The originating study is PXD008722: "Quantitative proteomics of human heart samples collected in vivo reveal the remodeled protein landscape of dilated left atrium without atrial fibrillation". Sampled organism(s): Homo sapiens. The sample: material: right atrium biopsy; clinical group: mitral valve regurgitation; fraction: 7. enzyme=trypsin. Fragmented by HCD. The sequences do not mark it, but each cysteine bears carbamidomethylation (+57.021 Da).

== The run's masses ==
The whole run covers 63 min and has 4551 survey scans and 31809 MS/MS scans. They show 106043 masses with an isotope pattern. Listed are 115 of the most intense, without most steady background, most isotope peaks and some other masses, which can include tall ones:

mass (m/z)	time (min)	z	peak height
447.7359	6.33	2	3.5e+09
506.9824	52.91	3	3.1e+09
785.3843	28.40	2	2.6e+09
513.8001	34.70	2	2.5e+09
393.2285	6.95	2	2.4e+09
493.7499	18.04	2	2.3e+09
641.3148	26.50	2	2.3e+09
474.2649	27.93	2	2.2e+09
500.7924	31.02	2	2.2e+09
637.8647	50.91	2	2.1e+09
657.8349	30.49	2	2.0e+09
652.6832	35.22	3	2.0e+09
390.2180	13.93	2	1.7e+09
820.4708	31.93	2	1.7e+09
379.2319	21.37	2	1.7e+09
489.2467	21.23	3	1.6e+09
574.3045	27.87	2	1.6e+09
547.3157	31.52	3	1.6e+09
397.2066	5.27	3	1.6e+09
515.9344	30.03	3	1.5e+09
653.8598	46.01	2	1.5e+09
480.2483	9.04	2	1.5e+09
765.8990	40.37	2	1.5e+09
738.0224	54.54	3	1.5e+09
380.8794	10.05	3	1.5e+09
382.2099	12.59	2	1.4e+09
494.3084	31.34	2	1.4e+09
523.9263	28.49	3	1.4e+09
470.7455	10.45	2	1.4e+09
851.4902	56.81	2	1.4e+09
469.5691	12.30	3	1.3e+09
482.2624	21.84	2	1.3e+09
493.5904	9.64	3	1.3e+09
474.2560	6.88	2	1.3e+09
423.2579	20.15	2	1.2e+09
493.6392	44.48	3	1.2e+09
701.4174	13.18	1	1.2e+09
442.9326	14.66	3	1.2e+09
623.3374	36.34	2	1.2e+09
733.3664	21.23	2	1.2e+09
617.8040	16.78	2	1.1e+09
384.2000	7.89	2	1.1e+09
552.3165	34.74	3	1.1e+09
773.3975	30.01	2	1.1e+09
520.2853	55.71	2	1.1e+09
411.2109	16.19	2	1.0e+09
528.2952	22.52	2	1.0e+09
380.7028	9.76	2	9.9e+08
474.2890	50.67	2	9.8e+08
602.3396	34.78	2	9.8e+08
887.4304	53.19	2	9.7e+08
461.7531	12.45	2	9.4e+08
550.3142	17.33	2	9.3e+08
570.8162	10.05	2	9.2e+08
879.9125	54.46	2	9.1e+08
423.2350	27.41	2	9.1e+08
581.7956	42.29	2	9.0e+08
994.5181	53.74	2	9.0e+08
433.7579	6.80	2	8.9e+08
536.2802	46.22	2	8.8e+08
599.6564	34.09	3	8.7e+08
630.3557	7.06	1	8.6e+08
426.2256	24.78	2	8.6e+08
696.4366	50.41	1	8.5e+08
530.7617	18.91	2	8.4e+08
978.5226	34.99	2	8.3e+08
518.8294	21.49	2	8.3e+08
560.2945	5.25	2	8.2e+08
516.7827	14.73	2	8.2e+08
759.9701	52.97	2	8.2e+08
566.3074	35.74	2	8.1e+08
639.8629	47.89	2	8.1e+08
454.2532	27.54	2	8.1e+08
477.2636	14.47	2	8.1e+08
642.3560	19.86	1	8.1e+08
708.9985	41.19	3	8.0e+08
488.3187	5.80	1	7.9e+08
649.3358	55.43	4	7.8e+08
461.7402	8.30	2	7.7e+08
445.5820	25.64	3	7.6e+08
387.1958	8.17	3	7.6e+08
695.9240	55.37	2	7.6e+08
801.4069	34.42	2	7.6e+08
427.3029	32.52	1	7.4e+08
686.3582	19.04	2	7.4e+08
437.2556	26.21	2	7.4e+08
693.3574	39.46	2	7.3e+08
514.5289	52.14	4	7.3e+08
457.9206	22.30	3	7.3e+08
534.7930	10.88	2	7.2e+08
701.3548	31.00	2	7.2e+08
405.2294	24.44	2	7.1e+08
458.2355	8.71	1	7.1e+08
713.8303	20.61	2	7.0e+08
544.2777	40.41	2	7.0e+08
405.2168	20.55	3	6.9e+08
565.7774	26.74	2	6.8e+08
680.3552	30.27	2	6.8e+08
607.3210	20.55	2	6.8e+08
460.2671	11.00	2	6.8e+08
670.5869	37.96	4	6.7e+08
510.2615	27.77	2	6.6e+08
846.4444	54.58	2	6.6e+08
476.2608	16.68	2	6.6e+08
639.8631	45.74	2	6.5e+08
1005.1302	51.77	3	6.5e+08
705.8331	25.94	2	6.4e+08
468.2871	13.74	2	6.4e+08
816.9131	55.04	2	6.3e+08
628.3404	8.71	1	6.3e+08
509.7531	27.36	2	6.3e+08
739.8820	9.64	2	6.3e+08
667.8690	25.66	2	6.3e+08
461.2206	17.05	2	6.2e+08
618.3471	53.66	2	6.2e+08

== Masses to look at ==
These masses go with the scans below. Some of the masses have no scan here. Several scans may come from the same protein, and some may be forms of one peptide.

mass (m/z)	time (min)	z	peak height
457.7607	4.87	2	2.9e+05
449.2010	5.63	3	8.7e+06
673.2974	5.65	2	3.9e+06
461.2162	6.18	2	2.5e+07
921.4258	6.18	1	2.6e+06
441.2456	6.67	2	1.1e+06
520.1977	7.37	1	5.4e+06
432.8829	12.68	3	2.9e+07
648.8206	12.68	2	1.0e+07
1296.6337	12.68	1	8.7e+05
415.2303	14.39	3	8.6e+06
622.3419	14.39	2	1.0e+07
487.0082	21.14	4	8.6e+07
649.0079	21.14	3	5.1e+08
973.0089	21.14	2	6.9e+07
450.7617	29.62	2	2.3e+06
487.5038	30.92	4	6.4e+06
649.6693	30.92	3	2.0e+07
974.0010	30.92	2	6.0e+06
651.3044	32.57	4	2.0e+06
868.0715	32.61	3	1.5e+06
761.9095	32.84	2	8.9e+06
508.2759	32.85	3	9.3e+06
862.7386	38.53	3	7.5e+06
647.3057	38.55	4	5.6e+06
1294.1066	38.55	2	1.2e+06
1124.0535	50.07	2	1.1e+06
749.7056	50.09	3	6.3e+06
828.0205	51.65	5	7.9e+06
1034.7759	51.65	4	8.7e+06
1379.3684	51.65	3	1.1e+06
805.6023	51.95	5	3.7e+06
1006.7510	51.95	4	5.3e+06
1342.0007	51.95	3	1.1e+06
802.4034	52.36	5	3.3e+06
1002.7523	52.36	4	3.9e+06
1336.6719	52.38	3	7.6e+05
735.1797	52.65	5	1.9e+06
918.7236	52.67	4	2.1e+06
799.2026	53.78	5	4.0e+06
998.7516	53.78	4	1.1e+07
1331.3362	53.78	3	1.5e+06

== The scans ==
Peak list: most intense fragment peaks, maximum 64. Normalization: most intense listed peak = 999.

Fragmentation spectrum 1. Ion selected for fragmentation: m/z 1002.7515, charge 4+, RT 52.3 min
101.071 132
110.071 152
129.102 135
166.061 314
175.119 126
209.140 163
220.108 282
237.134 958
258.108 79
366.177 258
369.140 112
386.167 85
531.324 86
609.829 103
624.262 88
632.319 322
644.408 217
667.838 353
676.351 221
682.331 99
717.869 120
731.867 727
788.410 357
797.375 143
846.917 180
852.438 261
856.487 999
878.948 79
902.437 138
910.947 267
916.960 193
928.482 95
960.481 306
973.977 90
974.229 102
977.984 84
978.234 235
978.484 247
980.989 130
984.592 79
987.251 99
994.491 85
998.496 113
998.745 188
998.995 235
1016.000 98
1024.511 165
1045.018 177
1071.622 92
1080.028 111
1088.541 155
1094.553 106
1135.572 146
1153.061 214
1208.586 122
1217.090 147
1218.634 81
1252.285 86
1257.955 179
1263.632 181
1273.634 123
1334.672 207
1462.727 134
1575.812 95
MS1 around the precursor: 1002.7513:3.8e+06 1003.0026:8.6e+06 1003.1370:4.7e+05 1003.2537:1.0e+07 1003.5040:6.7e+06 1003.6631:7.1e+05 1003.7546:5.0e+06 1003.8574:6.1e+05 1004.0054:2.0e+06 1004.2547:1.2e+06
Interpreted peaks:
immonium Q: 101.071
immonium H: 110.071
y1: 175.119
a2: 209.140
b2: 237.134
internal QE: 258.108
b3: 366.177
internal QEQ: 386.167
y5: 531.324
y11(2+): 609.829
b5: 624.262
b10(2+): 632.319
y6: 644.408
b11(2+): 667.838
b12(2+): 731.867
b13(2+): 788.410
y15(2+): 846.917
b14(2+): 852.438
y8: 856.487
y16-CH4SO(2+): 878.948
y16-NH3(2+): 902.437
y16(2+): 910.947
b15(2+): 916.960
y17-CH4SO(2+): 928.482
y17(2+): 960.481
y33(4+): 977.984
y33(4+) 13C: 978.234
y33(4+) 13C2: 978.484
b16(2+): 980.989
y9: 984.592
precursor-NH3(4+): 998.496
precursor-NH3(4+) 13C: 998.745
precursor-NH3(4+) 13C2: 998.995
y18-NH3(2+): 1016.000
y18(2+): 1024.511
b17(2+): 1045.018
y10: 1071.622
y19-NH3(2+): 1080.028
y19(2+): 1088.541
b18(2+): 1094.553
b9: 1135.572
y20(2+): 1153.061
y21-NH3(2+): 1208.586
y21(2+): 1217.090
y32(3+): 1257.955
b10: 1263.632
y22(2+): 1273.634
b11: 1334.672
b12: 1462.727
b13: 1575.812
Best candidate: VHEEEIRELQAQLQEQQVQVEMDM(ox)SKPDLTAALR (highly likely, 95%)
From: Desmin (DES, P17661)

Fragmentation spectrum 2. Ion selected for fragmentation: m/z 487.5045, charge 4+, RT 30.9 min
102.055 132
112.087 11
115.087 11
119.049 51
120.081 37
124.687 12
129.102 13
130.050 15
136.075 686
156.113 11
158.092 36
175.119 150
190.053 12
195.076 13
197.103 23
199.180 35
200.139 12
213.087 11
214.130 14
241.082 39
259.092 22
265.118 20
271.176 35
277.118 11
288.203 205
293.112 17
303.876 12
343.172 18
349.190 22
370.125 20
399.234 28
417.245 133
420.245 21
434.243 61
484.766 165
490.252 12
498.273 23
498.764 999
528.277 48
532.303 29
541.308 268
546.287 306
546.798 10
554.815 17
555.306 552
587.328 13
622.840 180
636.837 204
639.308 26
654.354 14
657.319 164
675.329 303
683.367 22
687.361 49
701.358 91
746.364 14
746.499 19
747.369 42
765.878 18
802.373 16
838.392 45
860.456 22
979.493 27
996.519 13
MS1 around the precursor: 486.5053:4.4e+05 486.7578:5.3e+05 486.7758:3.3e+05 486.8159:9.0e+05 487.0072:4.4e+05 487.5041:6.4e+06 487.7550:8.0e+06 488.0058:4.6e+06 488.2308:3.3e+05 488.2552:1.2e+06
Interpreted peaks:
immonium E: 102.055
immonium R-NH3: 112.087
immonium Y: 136.075
y1-NH3: 158.092
y1: 175.119
b2-NH3: 197.103
b2: 214.130
internal EE-H2O: 241.082
internal EE: 259.092
internal YE-CO: 265.118
y2-NH3: 271.176
y2: 288.203
internal YE: 293.112
b3: 343.172
b6(2+): 349.190
y3-H2O: 399.234
y3: 417.245
b8(2+): 434.243
b9-NH3(2+): 490.252
b9(2+): 498.764
y4-H2O: 528.277
y4: 546.287
b10(2+): 555.306
b11(2+): 636.837
internal PTRVAE: 654.354
y5-H2O: 657.319
y5: 675.329
b12(2+): 701.358
b13(2+): 765.878
y6: 838.392
b9-NH3: 979.493
b9: 996.519
Best candidate: GREPTRVAELYEEELR (almost certain, 99%)
From: Desmin (DES, P17661)

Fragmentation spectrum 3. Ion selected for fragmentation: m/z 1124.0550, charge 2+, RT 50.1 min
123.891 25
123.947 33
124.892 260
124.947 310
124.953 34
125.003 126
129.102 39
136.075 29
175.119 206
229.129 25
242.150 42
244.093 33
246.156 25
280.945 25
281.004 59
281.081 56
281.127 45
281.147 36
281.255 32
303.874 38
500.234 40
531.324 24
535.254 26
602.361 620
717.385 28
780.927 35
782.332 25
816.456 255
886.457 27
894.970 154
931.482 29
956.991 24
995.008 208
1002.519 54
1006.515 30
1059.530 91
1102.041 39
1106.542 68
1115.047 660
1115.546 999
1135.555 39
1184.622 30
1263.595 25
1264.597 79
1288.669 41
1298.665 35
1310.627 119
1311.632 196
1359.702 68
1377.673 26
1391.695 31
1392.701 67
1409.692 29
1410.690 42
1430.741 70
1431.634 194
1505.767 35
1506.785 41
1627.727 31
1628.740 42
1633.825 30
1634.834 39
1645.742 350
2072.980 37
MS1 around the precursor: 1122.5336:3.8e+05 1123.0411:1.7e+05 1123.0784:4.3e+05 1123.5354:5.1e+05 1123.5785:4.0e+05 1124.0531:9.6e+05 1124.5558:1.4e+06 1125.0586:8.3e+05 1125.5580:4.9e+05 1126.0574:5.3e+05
Interpreted peaks:
y1: 175.119
y2-NH3: 229.129
internal EN: 244.093
y2: 246.156
y5: 531.324
y6: 602.361
y7: 717.385
y15(2+): 780.927
b7-H2O: 782.332
y8: 816.456
y17-NH3(2+): 886.457
y17(2+): 894.970
y9: 931.482
y19(2+): 995.008
y10: 1002.519
y20(2+): 1059.530
precursor-H2O(2+): 1115.047
precursor-NH3(2+): 1115.546
y12-NH3: 1288.669
y13-NH3: 1359.702
y14-NH3: 1430.741
b15-H2O: 1627.727
b15-H2O 13C: 1628.740
b15: 1645.742
b20: 2072.980
Best candidate: EEAENNLAAFRADVDAATLAR (almost certain, 99%)
From: Desmin (DES, P17661)

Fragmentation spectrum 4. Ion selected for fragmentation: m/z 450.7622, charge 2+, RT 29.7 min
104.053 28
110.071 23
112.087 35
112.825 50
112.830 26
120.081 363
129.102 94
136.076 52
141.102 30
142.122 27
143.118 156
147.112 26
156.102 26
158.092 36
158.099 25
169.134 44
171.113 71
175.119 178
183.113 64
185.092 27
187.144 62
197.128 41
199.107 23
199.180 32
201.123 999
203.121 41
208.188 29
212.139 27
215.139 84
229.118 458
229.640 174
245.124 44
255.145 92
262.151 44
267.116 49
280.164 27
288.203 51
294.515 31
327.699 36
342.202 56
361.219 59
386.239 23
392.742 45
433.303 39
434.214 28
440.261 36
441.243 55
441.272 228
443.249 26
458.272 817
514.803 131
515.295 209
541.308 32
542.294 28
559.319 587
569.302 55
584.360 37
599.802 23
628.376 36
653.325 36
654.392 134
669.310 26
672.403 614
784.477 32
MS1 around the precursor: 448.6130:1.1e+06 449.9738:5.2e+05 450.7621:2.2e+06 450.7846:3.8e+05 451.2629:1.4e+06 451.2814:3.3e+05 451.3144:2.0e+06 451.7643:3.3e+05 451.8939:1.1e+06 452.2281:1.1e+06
Interpreted peaks:
immonium R-NH3: 112.087
y1-NH3: 158.092
internal PV-CO: 169.134
internal TP-CO: 171.113
y1: 175.119
internal LT-CO: 187.144
internal PV: 197.128
internal TP: 199.107
a2: 201.123
internal LT: 215.139
b2: 229.118
y4(2+): 229.640
y2-NH3: 245.124
y2: 262.151
y5(2+): 280.164
y6-H2O(2+): 327.699
b3: 342.202
y3: 361.219
y4-H2O: 440.261
y4-NH3: 441.243
b4: 443.249
y4: 458.272
y5-H2O: 541.308
y5-NH3: 542.294
y5: 559.319
y6-H2O: 654.392
y6: 672.403
Best candidate: DLLTPVSR (almost certain, 99%)
From: Alpha-ketoglutarate-dependent dioxygenase FTO (FTO, Q9C0B1)

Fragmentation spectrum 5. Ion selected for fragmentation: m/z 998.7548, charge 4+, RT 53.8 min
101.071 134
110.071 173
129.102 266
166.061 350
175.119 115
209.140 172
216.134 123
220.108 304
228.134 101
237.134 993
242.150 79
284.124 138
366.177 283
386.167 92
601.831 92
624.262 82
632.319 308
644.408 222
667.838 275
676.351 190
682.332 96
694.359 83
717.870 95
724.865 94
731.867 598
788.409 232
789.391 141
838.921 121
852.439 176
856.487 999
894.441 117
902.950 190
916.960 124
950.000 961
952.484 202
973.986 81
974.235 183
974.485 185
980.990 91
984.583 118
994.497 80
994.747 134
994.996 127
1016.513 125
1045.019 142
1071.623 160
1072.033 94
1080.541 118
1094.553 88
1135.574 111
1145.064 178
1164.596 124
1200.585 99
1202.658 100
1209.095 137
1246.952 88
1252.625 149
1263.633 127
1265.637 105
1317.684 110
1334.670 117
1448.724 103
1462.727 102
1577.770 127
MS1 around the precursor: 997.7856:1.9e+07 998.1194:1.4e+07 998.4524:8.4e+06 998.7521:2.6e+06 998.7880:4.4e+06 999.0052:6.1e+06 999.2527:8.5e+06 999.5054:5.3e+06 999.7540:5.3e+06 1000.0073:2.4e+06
Against scan 1, the neutral mass is about 15.99 Da lighter. Recurring here: scan 1's b16(2+), b17(2+), b18(2+), y1, y6, y8, y9 and y10. Shifted by that mass, divided by the ion's charge: that scan's y11(2+) to 601.831, y15(2+) to 838.921, y16(2+) to 902.950, y17(2+) to 952.484, y18(2+) to 1016.513.
Interpreted peaks:
immonium Q: 101.071
immonium H: 110.071
y1: 175.119
a2: 209.140
internal SK: 216.134
internal QV: 228.134
b2: 237.134
internal LQ: 242.150
b3: 366.177
internal QEQ: 386.167
y11(2+): 601.831
b5: 624.262
b10(2+): 632.319
y6: 644.408
b11(2+): 667.838
y13(2+): 724.865
b12(2+): 731.867
b13(2+): 788.409
y14(2+): 789.391
y15(2+): 838.921
b14(2+): 852.439
y8: 856.487
y16-NH3(2+): 894.441
y16(2+): 902.950
b15(2+): 916.960
y17(2+): 952.484
y33(4+): 973.986
y33(4+) 13C: 974.235
y33(4+) 13C2: 974.485
b16(2+): 980.990
y9: 984.583
precursor-NH3(4+): 994.497
precursor-NH3(4+) 13C: 994.747
precursor-NH3(4+) 13C2: 994.996
y18(2+): 1016.513
b17(2+): 1045.019
y10: 1071.623
y19-NH3(2+): 1072.033
y19(2+): 1080.541
b18(2+): 1094.553
b9: 1135.574
y20(2+): 1145.064
y21-NH3(2+): 1200.585
y11: 1202.658
y21(2+): 1209.095
y32(3+): 1252.625
b10: 1263.633
y22(2+): 1265.637
y12: 1317.684
b11: 1334.670
y13: 1448.724
b12: 1462.727
y14: 1577.770
Best candidate: VHEEEIRELQAQLQEQQVQVEMDMSKPDLTAALR (almost certain, 99%)
From: Desmin (DES, P17661)

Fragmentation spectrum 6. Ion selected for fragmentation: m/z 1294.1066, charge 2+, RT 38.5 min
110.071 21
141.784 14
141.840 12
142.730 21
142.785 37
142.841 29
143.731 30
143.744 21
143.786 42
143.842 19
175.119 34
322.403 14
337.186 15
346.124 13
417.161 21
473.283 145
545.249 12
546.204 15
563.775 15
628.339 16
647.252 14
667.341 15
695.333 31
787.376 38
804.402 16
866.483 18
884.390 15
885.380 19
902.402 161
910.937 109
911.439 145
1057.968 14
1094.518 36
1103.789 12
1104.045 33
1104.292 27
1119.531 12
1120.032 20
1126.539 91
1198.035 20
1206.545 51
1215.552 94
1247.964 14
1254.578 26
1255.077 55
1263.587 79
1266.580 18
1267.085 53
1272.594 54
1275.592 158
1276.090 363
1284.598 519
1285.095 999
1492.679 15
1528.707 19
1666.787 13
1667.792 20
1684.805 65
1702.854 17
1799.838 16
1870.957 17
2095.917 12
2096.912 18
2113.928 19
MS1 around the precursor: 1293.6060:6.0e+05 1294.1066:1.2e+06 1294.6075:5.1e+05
Interpreted peaks:
y1: 175.119
y4: 473.283
b4: 545.249
b6: 787.376
b7-H2O: 884.390
b7-NH3: 885.380
b7: 902.402
y10: 1094.518
b21-NH3(2+): 1198.035
b21(2+): 1206.545
precursor-H2O(2+): 1284.598
precursor-NH3(2+): 1285.095
b12: 1492.679
y14: 1528.707
y15-H2O: 1666.787
y15-NH3: 1667.792
y15: 1684.805
y16: 1799.838
b18-H2O: 2095.917
b18-NH3: 2096.912
b18: 2113.928
Best candidate: QMRELEDRFASEASGYQDNIAR as its M+1 isotope (highly likely, 90%)
From: Desmin (DES, P17661)

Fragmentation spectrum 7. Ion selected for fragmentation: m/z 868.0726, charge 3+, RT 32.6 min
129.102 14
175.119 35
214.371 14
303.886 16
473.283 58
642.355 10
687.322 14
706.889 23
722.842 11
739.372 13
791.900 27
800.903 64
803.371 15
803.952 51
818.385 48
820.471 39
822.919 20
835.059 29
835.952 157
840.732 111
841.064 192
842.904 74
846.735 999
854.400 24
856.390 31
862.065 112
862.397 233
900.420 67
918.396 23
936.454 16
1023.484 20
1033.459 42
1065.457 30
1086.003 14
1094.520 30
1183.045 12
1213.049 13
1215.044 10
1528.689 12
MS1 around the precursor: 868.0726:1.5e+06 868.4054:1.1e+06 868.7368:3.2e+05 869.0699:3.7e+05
Interpreted peaks:
y1: 175.119
y4: 473.283
b6-CH4SO: 739.372
b6: 803.371
y15(2+): 842.904
precursor-CH4SO(3+): 846.735
b7-CH4SO: 854.400
precursor-H2O(3+): 862.065
precursor-H2O(3+) 13C: 862.397
y16(2+): 900.420
b7: 918.396
y8: 936.454
y9: 1023.484
b18(2+): 1065.457
y19(2+): 1086.003
y10: 1094.520
y14: 1528.689
Best candidate: QM(ox)RELEDRFASEASGYQDNIAR (highly likely, 90%)
From: Desmin (DES, P17661)

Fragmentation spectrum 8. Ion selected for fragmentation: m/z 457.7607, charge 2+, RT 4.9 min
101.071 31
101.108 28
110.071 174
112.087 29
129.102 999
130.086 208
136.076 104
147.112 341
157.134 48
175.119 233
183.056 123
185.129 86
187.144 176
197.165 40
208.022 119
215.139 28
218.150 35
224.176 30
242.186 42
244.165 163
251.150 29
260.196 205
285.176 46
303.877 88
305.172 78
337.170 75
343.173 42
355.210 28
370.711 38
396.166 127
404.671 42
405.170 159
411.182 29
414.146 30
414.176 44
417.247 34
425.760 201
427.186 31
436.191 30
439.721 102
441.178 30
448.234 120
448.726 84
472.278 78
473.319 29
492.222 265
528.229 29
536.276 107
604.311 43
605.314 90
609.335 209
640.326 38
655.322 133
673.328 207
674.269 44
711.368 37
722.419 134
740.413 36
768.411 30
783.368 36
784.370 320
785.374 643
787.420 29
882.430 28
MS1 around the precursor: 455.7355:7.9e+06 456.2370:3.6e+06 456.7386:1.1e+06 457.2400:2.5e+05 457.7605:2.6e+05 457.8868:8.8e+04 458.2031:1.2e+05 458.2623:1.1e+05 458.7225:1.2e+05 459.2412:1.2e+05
Interpreted peaks:
a1: 101.108
immonium H: 110.071
y1-H2O: 129.102
y1-NH3: 130.086
y1: 147.112
b2-H2O: 224.176
b2: 242.186
y2: 260.196
y5-CH4SO(2+): 305.172
y5(2+): 337.170
internal HM(ox)E: 414.146
precursor-CH4SO(2+): 425.760
y4-CH4SO: 472.278
y4: 536.276
y5-CH4SO: 609.335
b5: 655.322
y5: 673.328
y6-CH4SO: 722.419
a6: 740.413
b6: 768.411
Best candidate: KLHM(ox)ELK (highly likely, 95%)
From: Rho-associated protein kinase 2 (ROCK2, O75116)

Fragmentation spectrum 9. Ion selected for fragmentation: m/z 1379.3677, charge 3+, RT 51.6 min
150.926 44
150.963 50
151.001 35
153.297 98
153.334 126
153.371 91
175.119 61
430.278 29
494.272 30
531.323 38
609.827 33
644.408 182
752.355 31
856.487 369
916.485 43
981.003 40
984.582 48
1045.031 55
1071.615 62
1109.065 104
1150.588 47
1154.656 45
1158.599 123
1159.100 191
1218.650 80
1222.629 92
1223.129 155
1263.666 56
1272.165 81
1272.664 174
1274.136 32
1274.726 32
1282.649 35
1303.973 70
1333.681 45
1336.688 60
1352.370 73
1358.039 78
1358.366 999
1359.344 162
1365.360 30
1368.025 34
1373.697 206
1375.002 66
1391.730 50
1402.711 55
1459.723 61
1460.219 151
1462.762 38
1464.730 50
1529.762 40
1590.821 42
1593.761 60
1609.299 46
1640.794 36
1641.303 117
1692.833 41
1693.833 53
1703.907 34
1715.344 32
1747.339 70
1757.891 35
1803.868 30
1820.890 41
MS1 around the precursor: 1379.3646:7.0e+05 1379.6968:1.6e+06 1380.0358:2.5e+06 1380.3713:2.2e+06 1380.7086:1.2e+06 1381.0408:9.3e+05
Against scan 1, the neutral mass is about 128.10 Da heavier. Recurring here: scan 1's y1, y5, y6, y8, y9, y10 and y11(2+). Moved by the same mass: scan 1's b3 to 494.272 (b4 here), b5 to 752.355 (b6 here), b9 to 1263.666 (b10 here), b10 to 1391.730 (b11 here), b11 to 1462.762 (b12 here).
Interpreted peaks:
y1: 175.119
y4: 430.278
b4: 494.272
y5: 531.323
y11(2+): 609.827
y6: 644.408
b6: 752.355
y8: 856.487
b15(2+): 916.485
b16(2+): 981.003
y9: 984.582
b17(2+): 1045.031
y10: 1071.615
b18(2+): 1109.065
b9: 1150.588
y11-CH4SO: 1154.656
b19(2+): 1158.599
b19(2+) 13C: 1159.100
y11: 1218.650
b20(2+): 1222.629
b20(2+) 13C: 1223.129
b10: 1263.666
b21(2+): 1272.165
b21(2+) 13C: 1272.664
y12: 1333.681
b22(2+): 1336.688
precursor-NH3(3+): 1373.697
b11: 1391.730
b24(2+): 1459.723
b24(2+) 13C: 1460.219
b12: 1462.762
y13: 1464.730
y14-CH4SO: 1529.762
b13: 1590.821
y14: 1593.761
b27(2+): 1640.794
b27(2+) 13C: 1641.303
y15: 1692.833
y15 13C: 1693.833
b14: 1703.907
y16-NH3: 1803.868
y16: 1820.890
Best candidate: KVHEEEIRELQAQLQEQQVQVEMDM(ox)SKPDLTAALR (almost certain, 99%)
From: Desmin (DES, P17661)

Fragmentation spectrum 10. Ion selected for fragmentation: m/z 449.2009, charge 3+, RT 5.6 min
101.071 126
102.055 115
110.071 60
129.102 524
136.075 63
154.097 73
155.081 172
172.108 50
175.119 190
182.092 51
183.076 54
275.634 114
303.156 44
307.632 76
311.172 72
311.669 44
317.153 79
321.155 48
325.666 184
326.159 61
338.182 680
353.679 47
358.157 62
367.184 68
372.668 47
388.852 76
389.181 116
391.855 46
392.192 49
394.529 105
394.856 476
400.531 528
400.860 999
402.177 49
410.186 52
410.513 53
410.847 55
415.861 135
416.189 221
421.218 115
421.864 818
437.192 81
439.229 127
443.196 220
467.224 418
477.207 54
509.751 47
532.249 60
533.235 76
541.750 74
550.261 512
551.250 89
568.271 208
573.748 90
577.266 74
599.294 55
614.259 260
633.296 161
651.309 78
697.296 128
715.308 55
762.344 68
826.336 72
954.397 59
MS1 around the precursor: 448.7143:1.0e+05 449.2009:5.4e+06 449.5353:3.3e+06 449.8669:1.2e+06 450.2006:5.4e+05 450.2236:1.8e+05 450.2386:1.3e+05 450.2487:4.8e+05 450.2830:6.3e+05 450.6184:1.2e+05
Interpreted peaks:
a1: 101.071
immonium E: 102.055
immonium Y: 136.075
a2: 172.108
y1: 175.119
b2-H2O: 182.092
b2-NH3: 183.076
y4-CH4SO(2+): 275.634
y4(2+): 307.632
b3-NH3: 311.172
y2-NH3: 321.155
y2: 338.182
b6-NH3(2+): 358.157
b4-NH3: 439.229
precursor-H2O(3+): 443.196
y3: 467.224
internal KQEM(ox): 533.235
y8-CH4SO(2+): 541.750
y4-CH4SO: 550.261
b5-NH3: 568.271
y8(2+): 573.748
y4: 614.259
y5-CH4SO: 697.296
b6-NH3: 715.308
y6-CH4SO: 826.336
y7-CH4SO: 954.397
Best candidate: QAKQEM(ox)M(ox)EYR (almost certain, 99%)
From: Desmin (DES, P17661)

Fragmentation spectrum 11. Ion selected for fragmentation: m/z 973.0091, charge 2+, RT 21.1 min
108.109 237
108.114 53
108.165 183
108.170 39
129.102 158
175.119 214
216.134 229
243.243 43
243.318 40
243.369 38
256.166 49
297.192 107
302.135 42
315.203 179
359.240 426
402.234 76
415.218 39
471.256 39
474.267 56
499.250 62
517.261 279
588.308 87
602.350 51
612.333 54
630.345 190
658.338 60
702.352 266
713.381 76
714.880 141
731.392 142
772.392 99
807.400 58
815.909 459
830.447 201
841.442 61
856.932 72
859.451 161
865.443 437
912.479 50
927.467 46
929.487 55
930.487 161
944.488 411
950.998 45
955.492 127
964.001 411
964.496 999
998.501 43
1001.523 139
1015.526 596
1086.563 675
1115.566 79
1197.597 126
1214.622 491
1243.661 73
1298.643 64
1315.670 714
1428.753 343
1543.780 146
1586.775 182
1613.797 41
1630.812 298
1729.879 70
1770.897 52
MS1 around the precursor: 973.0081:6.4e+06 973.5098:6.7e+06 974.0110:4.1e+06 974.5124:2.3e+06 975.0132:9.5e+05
Interpreted peaks:
y1: 175.119
b2: 216.134
b3-H2O: 297.192
internal VSD: 302.135
b3: 315.203
y3: 359.240
b4: 402.234
internal VSDL: 415.218
y4: 474.267
b5-H2O: 499.250
b5: 517.261
y5: 588.308
a6: 602.350
b6-H2O: 612.333
b6: 630.345
y12(2+): 658.338
y6: 702.352
b7-H2O: 713.381
y13(2+): 714.880
b7: 731.392
y14(2+): 772.392
y15-NH3(2+): 807.400
y15(2+): 815.909
y7: 830.447
b8-H2O: 841.442
y16-NH3(2+): 856.932
b8: 859.451
y16(2+): 865.443
b9-H2O: 912.479
y8-NH3: 927.467
y17(2+): 929.487
b9: 930.487
y8: 944.488
precursor-H2O(2+): 964.001
precursor-NH3(2+): 964.496
y9-NH3: 998.501
b10: 1001.523
y9: 1015.526
y10: 1086.563
b11: 1115.566
y11-NH3: 1197.597
y11: 1214.622
b12: 1243.661
y12-NH3: 1298.643
y12: 1315.670
y13: 1428.753
y14: 1543.780
b15: 1586.775
y15-NH3: 1613.797
y15: 1630.812
y16: 1729.879
b17: 1770.897
Best candidate: SKVSDLTQAANKNNDALR (almost certain, 99%)
From: Desmin (DES, P17661)

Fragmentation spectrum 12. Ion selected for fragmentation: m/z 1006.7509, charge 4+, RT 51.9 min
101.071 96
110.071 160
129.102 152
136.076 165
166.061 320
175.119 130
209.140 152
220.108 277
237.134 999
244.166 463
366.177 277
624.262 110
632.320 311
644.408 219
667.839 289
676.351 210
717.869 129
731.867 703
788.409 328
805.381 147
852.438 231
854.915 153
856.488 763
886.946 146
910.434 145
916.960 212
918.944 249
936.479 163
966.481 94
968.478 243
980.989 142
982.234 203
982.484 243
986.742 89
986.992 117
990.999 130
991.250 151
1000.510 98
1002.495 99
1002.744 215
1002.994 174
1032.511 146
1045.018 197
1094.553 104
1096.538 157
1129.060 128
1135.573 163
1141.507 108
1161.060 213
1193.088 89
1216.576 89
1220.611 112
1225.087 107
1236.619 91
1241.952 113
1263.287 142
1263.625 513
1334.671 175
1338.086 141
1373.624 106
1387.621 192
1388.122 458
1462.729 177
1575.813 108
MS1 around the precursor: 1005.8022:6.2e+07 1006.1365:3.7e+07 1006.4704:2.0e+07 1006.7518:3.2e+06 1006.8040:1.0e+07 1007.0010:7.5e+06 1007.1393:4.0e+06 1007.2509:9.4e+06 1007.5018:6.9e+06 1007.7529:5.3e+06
Relative to scan 1, this peptide measures about 16.00 Da heavier. The peaks in common include scan 1's b14(2+), b15(2+), b16(2+), b17(2+), b18(2+), y1, y6 and y8. Shifted by that mass, divided by the ion's charge: scan 1's y15(2+) to 854.915, y16(2+) to 918.944, y17(2+) to 968.478, y18(2+) to 1032.511, y19(2+) to 1096.538.
Interpreted peaks:
immonium Q: 101.071
immonium H: 110.071
y1: 175.119
a2: 209.140
b2: 237.134
b3: 366.177
b5: 624.262
b10(2+): 632.320
y6: 644.408
b11(2+): 667.839
b12(2+): 731.867
b13(2+): 788.409
y14(2+): 805.381
b14(2+): 852.438
y15(2+): 854.915
y8: 856.488
y16-CH4SO(2+): 886.946
y16-NH3(2+): 910.434
b15(2+): 916.960
y16(2+): 918.944
y17-CH4SO(2+): 936.479
y17(2+): 968.478
b16(2+): 980.989
y18-CH4SO(2+): 1000.510
precursor-NH3(4+): 1002.495
precursor-NH3(4+) 13C: 1002.744
precursor-NH3(4+) 13C2: 1002.994
y18(2+): 1032.511
b17(2+): 1045.018
b18(2+): 1094.553
y19(2+): 1096.538
y20-CH4SO(2+): 1129.060
b9: 1135.573
y20(2+): 1161.060
y21-CH4SO(2+): 1193.088
y21-NH3(2+): 1216.576
y21(2+): 1225.087
y32(3+): 1263.287
b10: 1263.625
b11: 1334.671
b12: 1462.729
b13: 1575.813
Best candidate: VHEEEIRELQAQLQEQQVQVEM(ox)DM(ox)SKPDLTAALR (almost certain, 99%)
From: Desmin (DES, P17661)

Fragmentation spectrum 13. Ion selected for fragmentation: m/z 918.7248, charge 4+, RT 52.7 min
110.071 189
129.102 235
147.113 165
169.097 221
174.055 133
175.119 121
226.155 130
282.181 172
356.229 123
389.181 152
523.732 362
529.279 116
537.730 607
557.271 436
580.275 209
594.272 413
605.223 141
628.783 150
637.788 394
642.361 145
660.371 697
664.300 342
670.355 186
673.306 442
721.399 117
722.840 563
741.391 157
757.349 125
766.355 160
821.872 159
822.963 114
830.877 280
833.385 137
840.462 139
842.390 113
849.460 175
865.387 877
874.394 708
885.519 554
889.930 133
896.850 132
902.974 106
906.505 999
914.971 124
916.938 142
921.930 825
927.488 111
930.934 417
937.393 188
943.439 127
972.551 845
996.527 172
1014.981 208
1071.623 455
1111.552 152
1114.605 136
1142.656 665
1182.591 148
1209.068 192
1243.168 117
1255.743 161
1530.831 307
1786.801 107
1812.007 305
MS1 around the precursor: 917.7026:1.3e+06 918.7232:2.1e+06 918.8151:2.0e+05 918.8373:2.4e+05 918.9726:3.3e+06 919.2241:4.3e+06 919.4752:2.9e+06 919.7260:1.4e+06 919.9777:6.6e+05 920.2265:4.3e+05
Interpreted peaks:
immonium H: 110.071
y1-H2O: 129.102
y1: 147.113
internal PA: 169.097
internal PK: 226.155
internal IPA: 282.181
internal LGW(diox): 389.181
b9(2+): 537.730
internal PALGW(diox): 557.271
b10(2+): 594.272
b11-H2O(2+): 628.783
b11(2+): 637.788
y6: 660.371
b12-H2O(2+): 664.300
internal PALGW(diox)I: 670.355
b12(2+): 673.306
b13(2+): 722.840
b14-H2O(2+): 757.349
b14(2+): 766.355
b15-H2O(2+): 821.872
b15(2+): 830.877
y16-NH3(2+): 849.460
b16-H2O(2+): 865.387
b16(2+): 874.394
y8: 885.519
y17(2+): 906.505
b17-H2O(2+): 921.930
b17(2+): 930.934
b8: 937.393
y9: 972.551
b19(2+): 1014.981
y10: 1071.623
y21(2+): 1114.605
y11: 1142.656
b22(2+): 1209.068
y24(2+): 1243.168
y12: 1255.743
y14: 1530.831
y17: 1812.007
Best candidate: NRGSNM(ox)FNHLSAVSESIPALGW(diox)IAVSPKPGPYVK (highly likely, 85%) / other (less likely, 15%)
From: Adenylyl cyclase-associated protein 2 (CAP2, P40123)

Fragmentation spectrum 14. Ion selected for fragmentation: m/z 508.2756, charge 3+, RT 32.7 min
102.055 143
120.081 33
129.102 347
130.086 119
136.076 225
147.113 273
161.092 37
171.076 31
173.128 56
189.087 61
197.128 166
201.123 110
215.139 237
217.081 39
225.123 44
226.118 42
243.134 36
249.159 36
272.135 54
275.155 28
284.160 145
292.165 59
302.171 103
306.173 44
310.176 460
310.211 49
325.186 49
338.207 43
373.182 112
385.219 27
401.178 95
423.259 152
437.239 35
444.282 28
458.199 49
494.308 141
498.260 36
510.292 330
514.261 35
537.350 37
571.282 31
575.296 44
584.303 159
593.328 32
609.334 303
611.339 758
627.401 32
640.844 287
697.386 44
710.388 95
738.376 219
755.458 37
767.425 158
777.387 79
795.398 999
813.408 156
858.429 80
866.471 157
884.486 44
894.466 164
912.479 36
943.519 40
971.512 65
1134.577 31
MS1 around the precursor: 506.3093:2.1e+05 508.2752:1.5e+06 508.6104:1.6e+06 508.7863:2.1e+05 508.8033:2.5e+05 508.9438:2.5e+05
Interpreted peaks:
a1: 102.055
y1-H2O: 129.102
y1-NH3: 130.086
immonium Y: 136.076
y1: 147.113
internal TS-CO: 161.092
internal TS-H2O: 171.076
internal VT-CO: 173.128
internal TS: 189.087
internal VT: 201.123
a2: 215.139
b2-H2O: 225.123
b2: 243.134
internal RD: 272.135
internal TSL-H2O: 284.160
y2-H2O: 292.165
internal TSL: 302.171
y5(2+): 306.173
y2: 310.176
b3-H2O: 338.207
internal IRD: 385.219
internal RDE: 401.178
y3: 423.259
internal RDEG: 458.199
b4-H2O: 494.308
b9-H2O(2+): 498.260
y4: 510.292
internal IRDE: 514.261
y10-H2O(2+): 575.296
y10(2+): 584.303
y5-H2O: 593.328
b5-H2O: 609.334
y5: 611.339
y11(2+): 640.844
y12(2+): 697.386
b6-H2O: 738.376
y7: 767.425
b7-H2O: 795.398
b7: 813.408
a8: 884.486
b8-H2O: 894.466
b8: 912.479
Best candidate: ELIRDEGVTSLYK (almost certain, 99%)
From: Mitochondrial carnitine/acylcarnitine carrier protein (SLC25A20, O43772)

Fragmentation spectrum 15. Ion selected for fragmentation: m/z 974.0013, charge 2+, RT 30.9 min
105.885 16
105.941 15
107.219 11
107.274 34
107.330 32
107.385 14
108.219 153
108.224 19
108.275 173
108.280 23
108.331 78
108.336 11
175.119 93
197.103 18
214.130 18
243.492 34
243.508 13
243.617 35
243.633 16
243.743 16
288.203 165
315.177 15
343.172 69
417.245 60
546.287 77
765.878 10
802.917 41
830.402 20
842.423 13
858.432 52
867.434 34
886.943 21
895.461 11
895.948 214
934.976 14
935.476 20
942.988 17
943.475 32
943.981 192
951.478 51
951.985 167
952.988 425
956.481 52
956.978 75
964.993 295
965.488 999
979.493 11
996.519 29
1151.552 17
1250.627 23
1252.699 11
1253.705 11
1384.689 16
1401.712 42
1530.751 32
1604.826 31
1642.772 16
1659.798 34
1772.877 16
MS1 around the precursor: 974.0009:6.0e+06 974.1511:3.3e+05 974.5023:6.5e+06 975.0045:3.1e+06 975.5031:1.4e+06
The same neutral mass as scan 2, at another charge and at about the same time. The peaks in common include that scan's b2, b3, b9, b13(2+), y1, y2, y3 and y4.
Interpreted peaks:
y1: 175.119
b2-NH3: 197.103
b2: 214.130
y2: 288.203
a3: 315.177
b3: 343.172
y3: 417.245
y4: 546.287
b13(2+): 765.878
y13(2+): 802.917
b14(2+): 830.402
y14-H2O(2+): 858.432
y14(2+): 867.434
b15(2+): 886.943
y7: 951.478
precursor-H2O(2+): 964.993
precursor-NH3(2+): 965.488
b9-NH3: 979.493
b9: 996.519
y9: 1151.552
y10: 1250.627
b12-NH3: 1384.689
b12: 1401.712
b13: 1530.751
y13: 1604.826
b14-NH3: 1642.772
b14: 1659.798
b15: 1772.877
Best candidate: GREPTRVAELYEEELR (almost certain, 99%)
From: Desmin (DES, P17661)

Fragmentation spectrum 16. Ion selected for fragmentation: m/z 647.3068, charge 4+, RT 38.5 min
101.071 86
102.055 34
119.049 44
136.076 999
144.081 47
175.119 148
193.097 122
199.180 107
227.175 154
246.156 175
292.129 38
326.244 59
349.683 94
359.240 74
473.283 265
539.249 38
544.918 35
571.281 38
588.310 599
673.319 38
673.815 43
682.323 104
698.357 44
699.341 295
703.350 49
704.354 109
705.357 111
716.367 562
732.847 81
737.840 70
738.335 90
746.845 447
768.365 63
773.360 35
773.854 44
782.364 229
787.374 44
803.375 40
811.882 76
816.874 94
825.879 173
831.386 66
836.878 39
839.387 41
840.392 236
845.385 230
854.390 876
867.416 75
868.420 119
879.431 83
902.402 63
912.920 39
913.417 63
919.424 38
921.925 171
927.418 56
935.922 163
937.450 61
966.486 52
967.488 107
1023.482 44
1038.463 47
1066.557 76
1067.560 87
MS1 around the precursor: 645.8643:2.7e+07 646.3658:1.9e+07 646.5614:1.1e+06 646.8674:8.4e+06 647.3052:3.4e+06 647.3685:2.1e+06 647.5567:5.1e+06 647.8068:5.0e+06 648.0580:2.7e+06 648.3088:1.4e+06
Against scan 7, the neutral mass is about 16.00 Da lighter. The peaks in common include scan 7's y1, y4 and y9. Moved by the same mass: scan 7's b6 to 787.374, b7 to 902.402.
Interpreted peaks:
a1: 101.071
immonium E: 102.055
immonium Y: 136.076
y1: 175.119
y2: 246.156
internal YQ: 292.129
y6-H2O(2+): 349.683
y3: 359.240
y4: 473.283
y10-NH3(2+): 539.249
y5-NH3: 571.281
y5: 588.310
b11-H2O(2+): 673.319
b11-NH3(2+): 673.815
b11(2+): 682.323
y6-H2O: 698.357
y6-NH3: 699.341
y6: 716.367
b12-H2O(2+): 737.840
b12-NH3(2+): 738.335
b12(2+): 746.845
b13-H2O(2+): 773.360
b13-NH3(2+): 773.854
b13(2+): 782.364
b6: 787.374
b14-H2O(2+): 816.874
b14(2+): 825.879
b15-H2O(2+): 845.385
b15(2+): 854.390
y7: 879.431
b7: 902.402
y8-NH3: 919.424
b16(2+): 935.922
y9: 1023.482
Best candidate: QMRELEDRFASEASGYQDNIAR (almost certain, 99%)
From: Desmin (DES, P17661)

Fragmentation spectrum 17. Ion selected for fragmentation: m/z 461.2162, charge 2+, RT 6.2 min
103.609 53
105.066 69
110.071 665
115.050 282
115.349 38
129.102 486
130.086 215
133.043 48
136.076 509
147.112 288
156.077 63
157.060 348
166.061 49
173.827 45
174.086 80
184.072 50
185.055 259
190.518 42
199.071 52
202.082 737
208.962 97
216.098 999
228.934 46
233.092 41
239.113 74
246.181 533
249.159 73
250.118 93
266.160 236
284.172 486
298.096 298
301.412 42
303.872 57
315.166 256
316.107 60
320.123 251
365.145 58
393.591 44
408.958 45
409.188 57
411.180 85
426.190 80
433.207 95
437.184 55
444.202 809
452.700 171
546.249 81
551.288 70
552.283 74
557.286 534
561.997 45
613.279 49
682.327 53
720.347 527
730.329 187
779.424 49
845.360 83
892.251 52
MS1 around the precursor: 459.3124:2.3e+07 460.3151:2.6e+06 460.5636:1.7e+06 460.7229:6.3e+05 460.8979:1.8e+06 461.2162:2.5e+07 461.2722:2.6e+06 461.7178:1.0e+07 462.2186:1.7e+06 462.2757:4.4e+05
Interpreted peaks:
immonium H: 110.071
y1-H2O: 129.102
y1-NH3: 130.086
immonium C(cam): 133.043
immonium Y: 136.076
y1: 147.112
a2: 174.086
b2-H2O: 184.072
b2-NH3: 185.055
b2: 202.082
y2-H2O: 266.160
y2: 284.172
internal CH: 298.096
b3: 365.145
y6-NH3(2+): 409.188
internal ICH: 411.180
y3-H2O: 426.190
internal YIC: 437.184
y3: 444.202
precursor-NH3(2+): 452.700
y4: 557.286
y5: 720.347
Best candidate: SNYICHK (almost certain, 99%)
From: Rho-associated protein kinase 2 (ROCK2, O75116)

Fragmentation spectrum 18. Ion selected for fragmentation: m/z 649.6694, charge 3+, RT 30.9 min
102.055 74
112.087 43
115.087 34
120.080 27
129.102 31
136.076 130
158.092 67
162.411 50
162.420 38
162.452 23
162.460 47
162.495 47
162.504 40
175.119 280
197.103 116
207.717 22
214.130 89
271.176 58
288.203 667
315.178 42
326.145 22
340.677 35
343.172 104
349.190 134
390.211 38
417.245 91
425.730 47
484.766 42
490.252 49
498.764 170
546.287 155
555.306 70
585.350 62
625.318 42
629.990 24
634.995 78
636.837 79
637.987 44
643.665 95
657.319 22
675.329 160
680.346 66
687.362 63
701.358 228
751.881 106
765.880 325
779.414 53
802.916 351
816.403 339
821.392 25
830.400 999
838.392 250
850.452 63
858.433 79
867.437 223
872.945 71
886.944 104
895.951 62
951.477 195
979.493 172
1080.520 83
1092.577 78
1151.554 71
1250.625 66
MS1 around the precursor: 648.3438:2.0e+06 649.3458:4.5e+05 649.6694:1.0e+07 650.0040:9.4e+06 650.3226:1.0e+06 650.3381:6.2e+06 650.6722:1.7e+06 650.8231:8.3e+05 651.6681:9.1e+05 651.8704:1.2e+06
The same neutral mass as scan 15, in a different charge state and at about the same time. The peaks in common include scan 15's y2, y3, y4, y7, y9, y10, y13(2+) and y14(2+).
Interpreted peaks:
immonium E: 102.055
immonium R-NH3: 112.087
immonium Y: 136.076
y1-NH3: 158.092
y1: 175.119
b2-NH3: 197.103
b2: 214.130
y2-NH3: 271.176
y2: 288.203
a3: 315.178
b3-NH3: 326.145
b6-NH3(2+): 340.677
b3: 343.172
b6(2+): 349.190
b7-NH3(2+): 390.211
y3: 417.245
b8-NH3(2+): 425.730
b9-NH3(2+): 490.252
b9(2+): 498.764
y4: 546.287
b10(2+): 555.306
b11(2+): 636.837
precursor-H2O(3+): 643.665
y5-H2O: 657.319
y5: 675.329
b6-NH3: 680.346
b12(2+): 701.358
b13(2+): 765.880
b7-NH3: 779.414
y13(2+): 802.916
b14-H2O(2+): 821.392
b14(2+): 830.400
y6: 838.392
b8-NH3: 850.452
y14-H2O(2+): 858.433
y14(2+): 867.437
b15(2+): 886.944
y7: 951.477
b9-NH3: 979.493
y8: 1080.520
b10-NH3: 1092.577
y9: 1151.554
y10: 1250.625
Best candidate: GREPTRVAELYEEELR (almost certain, 99%)
From: Desmin (DES, P17661)

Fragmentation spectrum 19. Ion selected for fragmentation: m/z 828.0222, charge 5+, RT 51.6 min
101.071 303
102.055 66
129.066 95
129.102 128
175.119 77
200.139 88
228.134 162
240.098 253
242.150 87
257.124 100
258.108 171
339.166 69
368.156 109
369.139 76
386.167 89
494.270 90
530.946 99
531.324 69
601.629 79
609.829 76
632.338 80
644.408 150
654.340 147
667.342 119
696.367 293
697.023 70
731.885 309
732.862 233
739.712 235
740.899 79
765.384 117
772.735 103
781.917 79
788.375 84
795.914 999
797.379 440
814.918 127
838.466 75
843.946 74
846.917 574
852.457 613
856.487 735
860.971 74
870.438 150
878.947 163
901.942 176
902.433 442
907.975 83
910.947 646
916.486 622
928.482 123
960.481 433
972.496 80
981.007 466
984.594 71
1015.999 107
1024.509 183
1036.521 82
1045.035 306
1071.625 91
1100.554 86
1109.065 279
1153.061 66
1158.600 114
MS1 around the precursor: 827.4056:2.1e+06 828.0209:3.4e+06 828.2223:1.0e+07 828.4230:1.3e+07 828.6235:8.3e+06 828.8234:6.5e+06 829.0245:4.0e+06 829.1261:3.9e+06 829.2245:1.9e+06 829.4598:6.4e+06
Same neutral mass as scan 9, in a different charge state and at about the same time. Recurring here: that scan's b17(2+), b18(2+), b19(2+), y1, y5, y6, y8 and y11(2+).
Interpreted peaks:
immonium Q: 101.071
immonium E: 102.055
y1: 175.119
internal QV-CO: 200.139
internal QV: 228.134
internal QE-H2O: 240.098
internal LQ: 242.150
internal QQ: 257.124
internal QE: 258.108
internal QEQ-H2O: 368.156
internal QEQ: 386.167
b4: 494.270
b13(3+): 530.946
y5: 531.324
y11(2+): 609.829
b10(2+): 632.338
y6: 644.408
b16(3+): 654.340
y12(2+): 667.342
b11(2+): 696.367
b17(3+): 697.023
b12(2+): 731.885
y13(2+): 732.862
b18(3+): 739.712
y14-CH4SO(2+): 765.384
b19(3+): 772.735
y14-H2O(2+): 788.375
b13(2+): 795.914
y14(2+): 797.379
y15-CH4SO(2+): 814.918
b14-NH3(2+): 843.946
y15(2+): 846.917
b14(2+): 852.457
y8: 856.487
y16-CH4SO(2+): 878.947
y16-H2O(2+): 901.942
y16-NH3(2+): 902.433
b15-NH3(2+): 907.975
y16(2+): 910.947
b15(2+): 916.486
y17-CH4SO(2+): 928.482
y17(2+): 960.481
b16-NH3(2+): 972.496
b16(2+): 981.007
y18-NH3(2+): 1015.999
y18(2+): 1024.509
b17-NH3(2+): 1036.521
b17(2+): 1045.035
b18-NH3(2+): 1100.554
b18(2+): 1109.065
y20(2+): 1153.061
b19(2+): 1158.600
Best candidate: KVHEEEIRELQAQLQEQQVQVEMDM(ox)SKPDLTAALR (highly likely, 95%)
From: Desmin (DES, P17661)

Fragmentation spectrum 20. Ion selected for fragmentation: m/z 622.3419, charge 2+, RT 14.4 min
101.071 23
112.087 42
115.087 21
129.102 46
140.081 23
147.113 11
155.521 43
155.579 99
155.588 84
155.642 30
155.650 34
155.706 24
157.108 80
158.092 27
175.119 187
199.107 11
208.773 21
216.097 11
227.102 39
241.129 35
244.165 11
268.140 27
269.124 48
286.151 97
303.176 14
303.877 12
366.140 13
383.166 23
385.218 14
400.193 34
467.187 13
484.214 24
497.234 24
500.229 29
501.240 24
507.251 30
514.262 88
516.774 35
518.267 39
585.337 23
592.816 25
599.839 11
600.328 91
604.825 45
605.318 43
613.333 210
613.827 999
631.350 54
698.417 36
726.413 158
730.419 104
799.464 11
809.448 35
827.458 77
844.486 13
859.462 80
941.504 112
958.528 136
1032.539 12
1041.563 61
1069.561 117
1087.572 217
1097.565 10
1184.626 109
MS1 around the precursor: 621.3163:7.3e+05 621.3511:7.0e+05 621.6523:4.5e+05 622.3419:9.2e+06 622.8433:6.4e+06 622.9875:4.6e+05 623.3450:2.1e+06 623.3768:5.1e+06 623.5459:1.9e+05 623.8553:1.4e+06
Interpreted peaks:
immonium Q: 101.071
immonium R-NH3: 112.087
y1-H2O: 157.108
y1-NH3: 158.092
y1: 175.119
internal TN: 216.097
b2-H2O: 268.140
b2-NH3: 269.124
b2: 286.151
y2: 303.176
b3: 385.218
y3-NH3: 400.193
b4-NH3: 497.234
y4-NH3: 501.240
b4: 514.262
y4: 518.267
a5: 585.337
b5: 613.333
precursor-NH3(2+): 613.827
y5: 631.350
a6: 698.417
b6: 726.413
y6: 730.419
a7: 799.464
b7-H2O: 809.448
b7: 827.458
y7: 859.462
b8: 941.504
y8: 958.528
a9: 1041.563
b9: 1069.561
y9: 1087.572
Best candidate: RQ(deam)VEVLTNQR (almost certain, 99%)
From: Desmin (DES, P17661)

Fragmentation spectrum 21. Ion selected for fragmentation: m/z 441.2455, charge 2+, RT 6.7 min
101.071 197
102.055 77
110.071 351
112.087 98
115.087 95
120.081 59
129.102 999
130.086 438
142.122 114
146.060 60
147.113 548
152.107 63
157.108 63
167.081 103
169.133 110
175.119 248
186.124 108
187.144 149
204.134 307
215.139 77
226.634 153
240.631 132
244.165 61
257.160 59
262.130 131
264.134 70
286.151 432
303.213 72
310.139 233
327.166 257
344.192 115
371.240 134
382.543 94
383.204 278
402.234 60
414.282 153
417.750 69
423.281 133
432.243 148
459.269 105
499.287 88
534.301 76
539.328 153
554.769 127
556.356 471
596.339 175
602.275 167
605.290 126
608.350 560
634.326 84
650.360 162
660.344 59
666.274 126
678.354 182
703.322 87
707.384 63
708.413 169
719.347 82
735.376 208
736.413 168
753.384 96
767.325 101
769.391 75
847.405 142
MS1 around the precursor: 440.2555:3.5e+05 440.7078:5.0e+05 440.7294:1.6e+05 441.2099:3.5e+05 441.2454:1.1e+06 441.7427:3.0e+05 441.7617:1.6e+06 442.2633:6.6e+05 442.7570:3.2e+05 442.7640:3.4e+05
Interpreted peaks:
a1: 102.055
immonium R-NH3: 112.087
y1-H2O: 129.102
y1-NH3: 130.086
y1: 147.113
y2-H2O: 186.124
y2: 204.134
b4(2+): 240.631
b2: 286.151
b3: 383.204
y4: 402.234
precursor-H2O(2+): 432.243
y5: 499.287
y6: 596.339
a6: 650.360
b6-H2O: 660.344
b6: 678.354
a7: 707.384
b7: 735.376
Best candidate: (ac)-SRPPPTGK (almost certain, 99%)
From: Rho-associated protein kinase 2 (ROCK2, O75116)

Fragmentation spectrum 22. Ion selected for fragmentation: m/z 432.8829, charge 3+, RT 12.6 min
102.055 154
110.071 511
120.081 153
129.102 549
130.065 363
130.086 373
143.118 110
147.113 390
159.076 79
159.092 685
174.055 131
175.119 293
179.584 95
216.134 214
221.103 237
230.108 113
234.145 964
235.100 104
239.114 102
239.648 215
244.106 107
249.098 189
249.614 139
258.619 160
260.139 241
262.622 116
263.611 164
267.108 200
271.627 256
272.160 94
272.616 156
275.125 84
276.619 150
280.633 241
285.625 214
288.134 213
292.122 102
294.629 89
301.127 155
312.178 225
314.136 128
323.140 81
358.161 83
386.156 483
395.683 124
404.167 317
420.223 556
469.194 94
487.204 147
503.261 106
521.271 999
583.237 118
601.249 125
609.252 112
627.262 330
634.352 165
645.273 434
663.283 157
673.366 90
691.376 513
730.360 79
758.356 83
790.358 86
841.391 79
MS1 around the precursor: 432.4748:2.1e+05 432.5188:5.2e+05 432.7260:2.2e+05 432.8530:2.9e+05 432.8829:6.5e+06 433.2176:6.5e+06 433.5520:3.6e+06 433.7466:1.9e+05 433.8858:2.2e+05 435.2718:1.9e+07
Interpreted peaks:
a1: 102.055
immonium H: 110.071
y1-H2O: 129.102
y1-NH3: 130.086
y1: 147.113
internal TG: 159.076
immonium W: 159.092
y2-H2O: 216.134
y2: 234.145
a2: 239.114
b4-H2O(2+): 244.106
b2-H2O: 249.098
internal TW-CO: 260.139
b2: 267.108
internal TGL: 272.160
internal HH: 275.125
internal TW: 288.134
b5-H2O(2+): 294.629
b6-H2O(2+): 323.140
b3-H2O: 386.156
b3: 404.167
y3: 420.223
b4-H2O: 487.204
y4-H2O: 503.261
y4: 521.271
y5: 634.352
b6-H2O: 645.273
b6: 663.283
y6-H2O: 673.366
y6: 691.376
b7-H2O: 758.356
Best candidate: EHHTTGLTWSK (almost certain, 99%)
From: Adenylyl cyclase-associated protein 2 (CAP2, P40123)

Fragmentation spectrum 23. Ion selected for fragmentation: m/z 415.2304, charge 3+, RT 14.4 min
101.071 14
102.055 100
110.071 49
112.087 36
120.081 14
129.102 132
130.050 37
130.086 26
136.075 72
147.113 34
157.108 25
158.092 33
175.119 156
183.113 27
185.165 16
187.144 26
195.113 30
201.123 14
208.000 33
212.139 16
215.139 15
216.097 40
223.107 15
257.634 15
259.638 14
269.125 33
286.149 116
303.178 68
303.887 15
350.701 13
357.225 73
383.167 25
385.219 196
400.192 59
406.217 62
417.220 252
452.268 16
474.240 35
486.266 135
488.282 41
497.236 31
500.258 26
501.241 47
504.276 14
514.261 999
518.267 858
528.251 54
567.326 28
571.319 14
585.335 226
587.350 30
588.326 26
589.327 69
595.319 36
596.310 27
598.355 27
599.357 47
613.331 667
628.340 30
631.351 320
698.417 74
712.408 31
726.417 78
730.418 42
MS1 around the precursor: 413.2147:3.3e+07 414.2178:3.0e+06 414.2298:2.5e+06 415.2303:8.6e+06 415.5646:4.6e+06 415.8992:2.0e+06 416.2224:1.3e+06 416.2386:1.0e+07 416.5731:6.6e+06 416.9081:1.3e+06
Same neutral mass as scan 20, at another charge and at about the same time. Shared peaks include scan 20's b4, b5, b6, y1, y2, y4, y5 and y6.
Interpreted peaks:
immonium Q: 101.071
immonium E: 102.055
immonium R-NH3: 112.087
y1-H2O: 157.108
y1-NH3: 158.092
y1: 175.119
internal LT-CO: 187.144
internal LT: 215.139
internal TN: 216.097
b4(2+): 257.634
y4(2+): 259.638
b2-NH3: 269.125
b2: 286.149
y2: 303.178
a3: 357.225
b3: 385.219
y3-NH3: 400.192
y3: 417.220
a4: 486.266
b4-NH3: 497.236
y4-H2O: 500.258
y4-NH3: 501.241
b4: 514.261
y4: 518.267
a5: 585.335
b5-H2O: 595.319
b5: 613.331
y5: 631.351
a6: 698.417
y6-H2O: 712.408
b6: 726.417
y6: 730.418
Best candidate: RQ(deam)VEVLTNQR (highly likely, 90%)
From: Desmin (DES, P17661)

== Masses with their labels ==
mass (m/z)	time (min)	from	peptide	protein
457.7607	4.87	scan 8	KLHM(ox)ELK	ROCK2
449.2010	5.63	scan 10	QAKQEM(ox)M(ox)EYR	DES
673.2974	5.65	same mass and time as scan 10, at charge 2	QAKQEM(ox)M(ox)EYR	DES
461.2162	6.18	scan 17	SNYICHK	ROCK2
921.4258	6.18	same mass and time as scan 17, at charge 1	SNYICHK	ROCK2
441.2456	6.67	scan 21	(ac)-SRPPPTGK	ROCK2
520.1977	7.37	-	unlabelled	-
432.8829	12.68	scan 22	EHHTTGLTWSK	CAP2
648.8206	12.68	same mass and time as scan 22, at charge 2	EHHTTGLTWSK	CAP2
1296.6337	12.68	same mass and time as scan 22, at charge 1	EHHTTGLTWSK	CAP2
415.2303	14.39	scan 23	RQ(deam)VEVLTNQR	DES
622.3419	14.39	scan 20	RQ(deam)VEVLTNQR	DES
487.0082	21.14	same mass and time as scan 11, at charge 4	SKVSDLTQAANKNNDALR	DES
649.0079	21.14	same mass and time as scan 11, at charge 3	SKVSDLTQAANKNNDALR	DES
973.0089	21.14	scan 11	SKVSDLTQAANKNNDALR	DES
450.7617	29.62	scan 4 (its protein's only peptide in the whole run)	DLLTPVSR	FTO (rests on one peptide)
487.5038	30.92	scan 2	GREPTRVAELYEEELR	DES
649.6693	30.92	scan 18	GREPTRVAELYEEELR	DES
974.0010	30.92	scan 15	GREPTRVAELYEEELR	DES
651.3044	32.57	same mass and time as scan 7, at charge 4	QM(ox)RELEDRFASEASGYQDNIAR	DES
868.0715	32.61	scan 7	QM(ox)RELEDRFASEASGYQDNIAR	DES
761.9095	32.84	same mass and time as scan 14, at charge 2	ELIRDEGVTSLYK	SLC25A20
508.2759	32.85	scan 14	ELIRDEGVTSLYK	SLC25A20
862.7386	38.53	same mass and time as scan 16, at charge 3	QMRELEDRFASEASGYQDNIAR	DES
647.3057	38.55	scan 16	QMRELEDRFASEASGYQDNIAR	DES
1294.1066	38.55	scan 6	QMRELEDRFASEASGYQDNIAR as its M+1 isotope	DES
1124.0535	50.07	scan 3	EEAENNLAAFRADVDAATLAR	DES
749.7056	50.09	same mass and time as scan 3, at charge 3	EEAENNLAAFRADVDAATLAR	DES
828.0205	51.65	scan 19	KVHEEEIRELQAQLQEQQVQVEMDM(ox)SKPDLTAALR	DES
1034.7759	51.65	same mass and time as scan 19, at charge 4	KVHEEEIRELQAQLQEQQVQVEMDM(ox)SKPDLTAALR	DES
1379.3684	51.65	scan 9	KVHEEEIRELQAQLQEQQVQVEMDM(ox)SKPDLTAALR	DES
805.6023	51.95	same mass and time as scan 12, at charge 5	VHEEEIRELQAQLQEQQVQVEM(ox)DM(ox)SKPDLTAALR	DES
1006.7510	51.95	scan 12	VHEEEIRELQAQLQEQQVQVEM(ox)DM(ox)SKPDLTAALR	DES
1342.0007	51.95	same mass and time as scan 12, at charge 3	VHEEEIRELQAQLQEQQVQVEM(ox)DM(ox)SKPDLTAALR	DES
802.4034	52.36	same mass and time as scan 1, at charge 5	VHEEEIRELQAQLQEQQVQVEMDM(ox)SKPDLTAALR	DES
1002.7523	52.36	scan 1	VHEEEIRELQAQLQEQQVQVEMDM(ox)SKPDLTAALR	DES
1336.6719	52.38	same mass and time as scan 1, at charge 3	VHEEEIRELQAQLQEQQVQVEMDM(ox)SKPDLTAALR	DES
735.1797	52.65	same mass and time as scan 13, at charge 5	NRGSNM(ox)FNHLSAVSESIPALGW(diox)IAVSPKPGPYVK	CAP2
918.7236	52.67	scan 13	NRGSNM(ox)FNHLSAVSESIPALGW(diox)IAVSPKPGPYVK	CAP2
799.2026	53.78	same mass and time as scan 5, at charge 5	VHEEEIRELQAQLQEQQVQVEMDMSKPDLTAALR	DES
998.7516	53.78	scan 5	VHEEEIRELQAQLQEQQVQVEMDMSKPDLTAALR	DES
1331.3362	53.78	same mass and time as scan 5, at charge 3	VHEEEIRELQAQLQEQQVQVEMDMSKPDLTAALR	DES

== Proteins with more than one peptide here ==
- Scans 1, 2, 3, 5, 6, 7, 9, 10, 11, 12, 15, 16, 18, 19, 20 and 23: 8 peptides of Desmin (DES, P17661). These scans cover residues 145-160, 164-173, 202-222, 241-275, 298-325 and 348-369 of its 470 residues.
- Scans 8, 17 and 21: 3 peptides of Rho-associated protein kinase 2 (ROCK2, O75116). These scans cover residues 2-9, 1065-1071 and 1253-1259 of its 1388 residues.
- Scans 13 and 22: 2 peptides of Adenylyl cyclase-associated protein 2 (CAP2, P40123). These scans cover residues 124-157 and 201-211 of its 477 residues.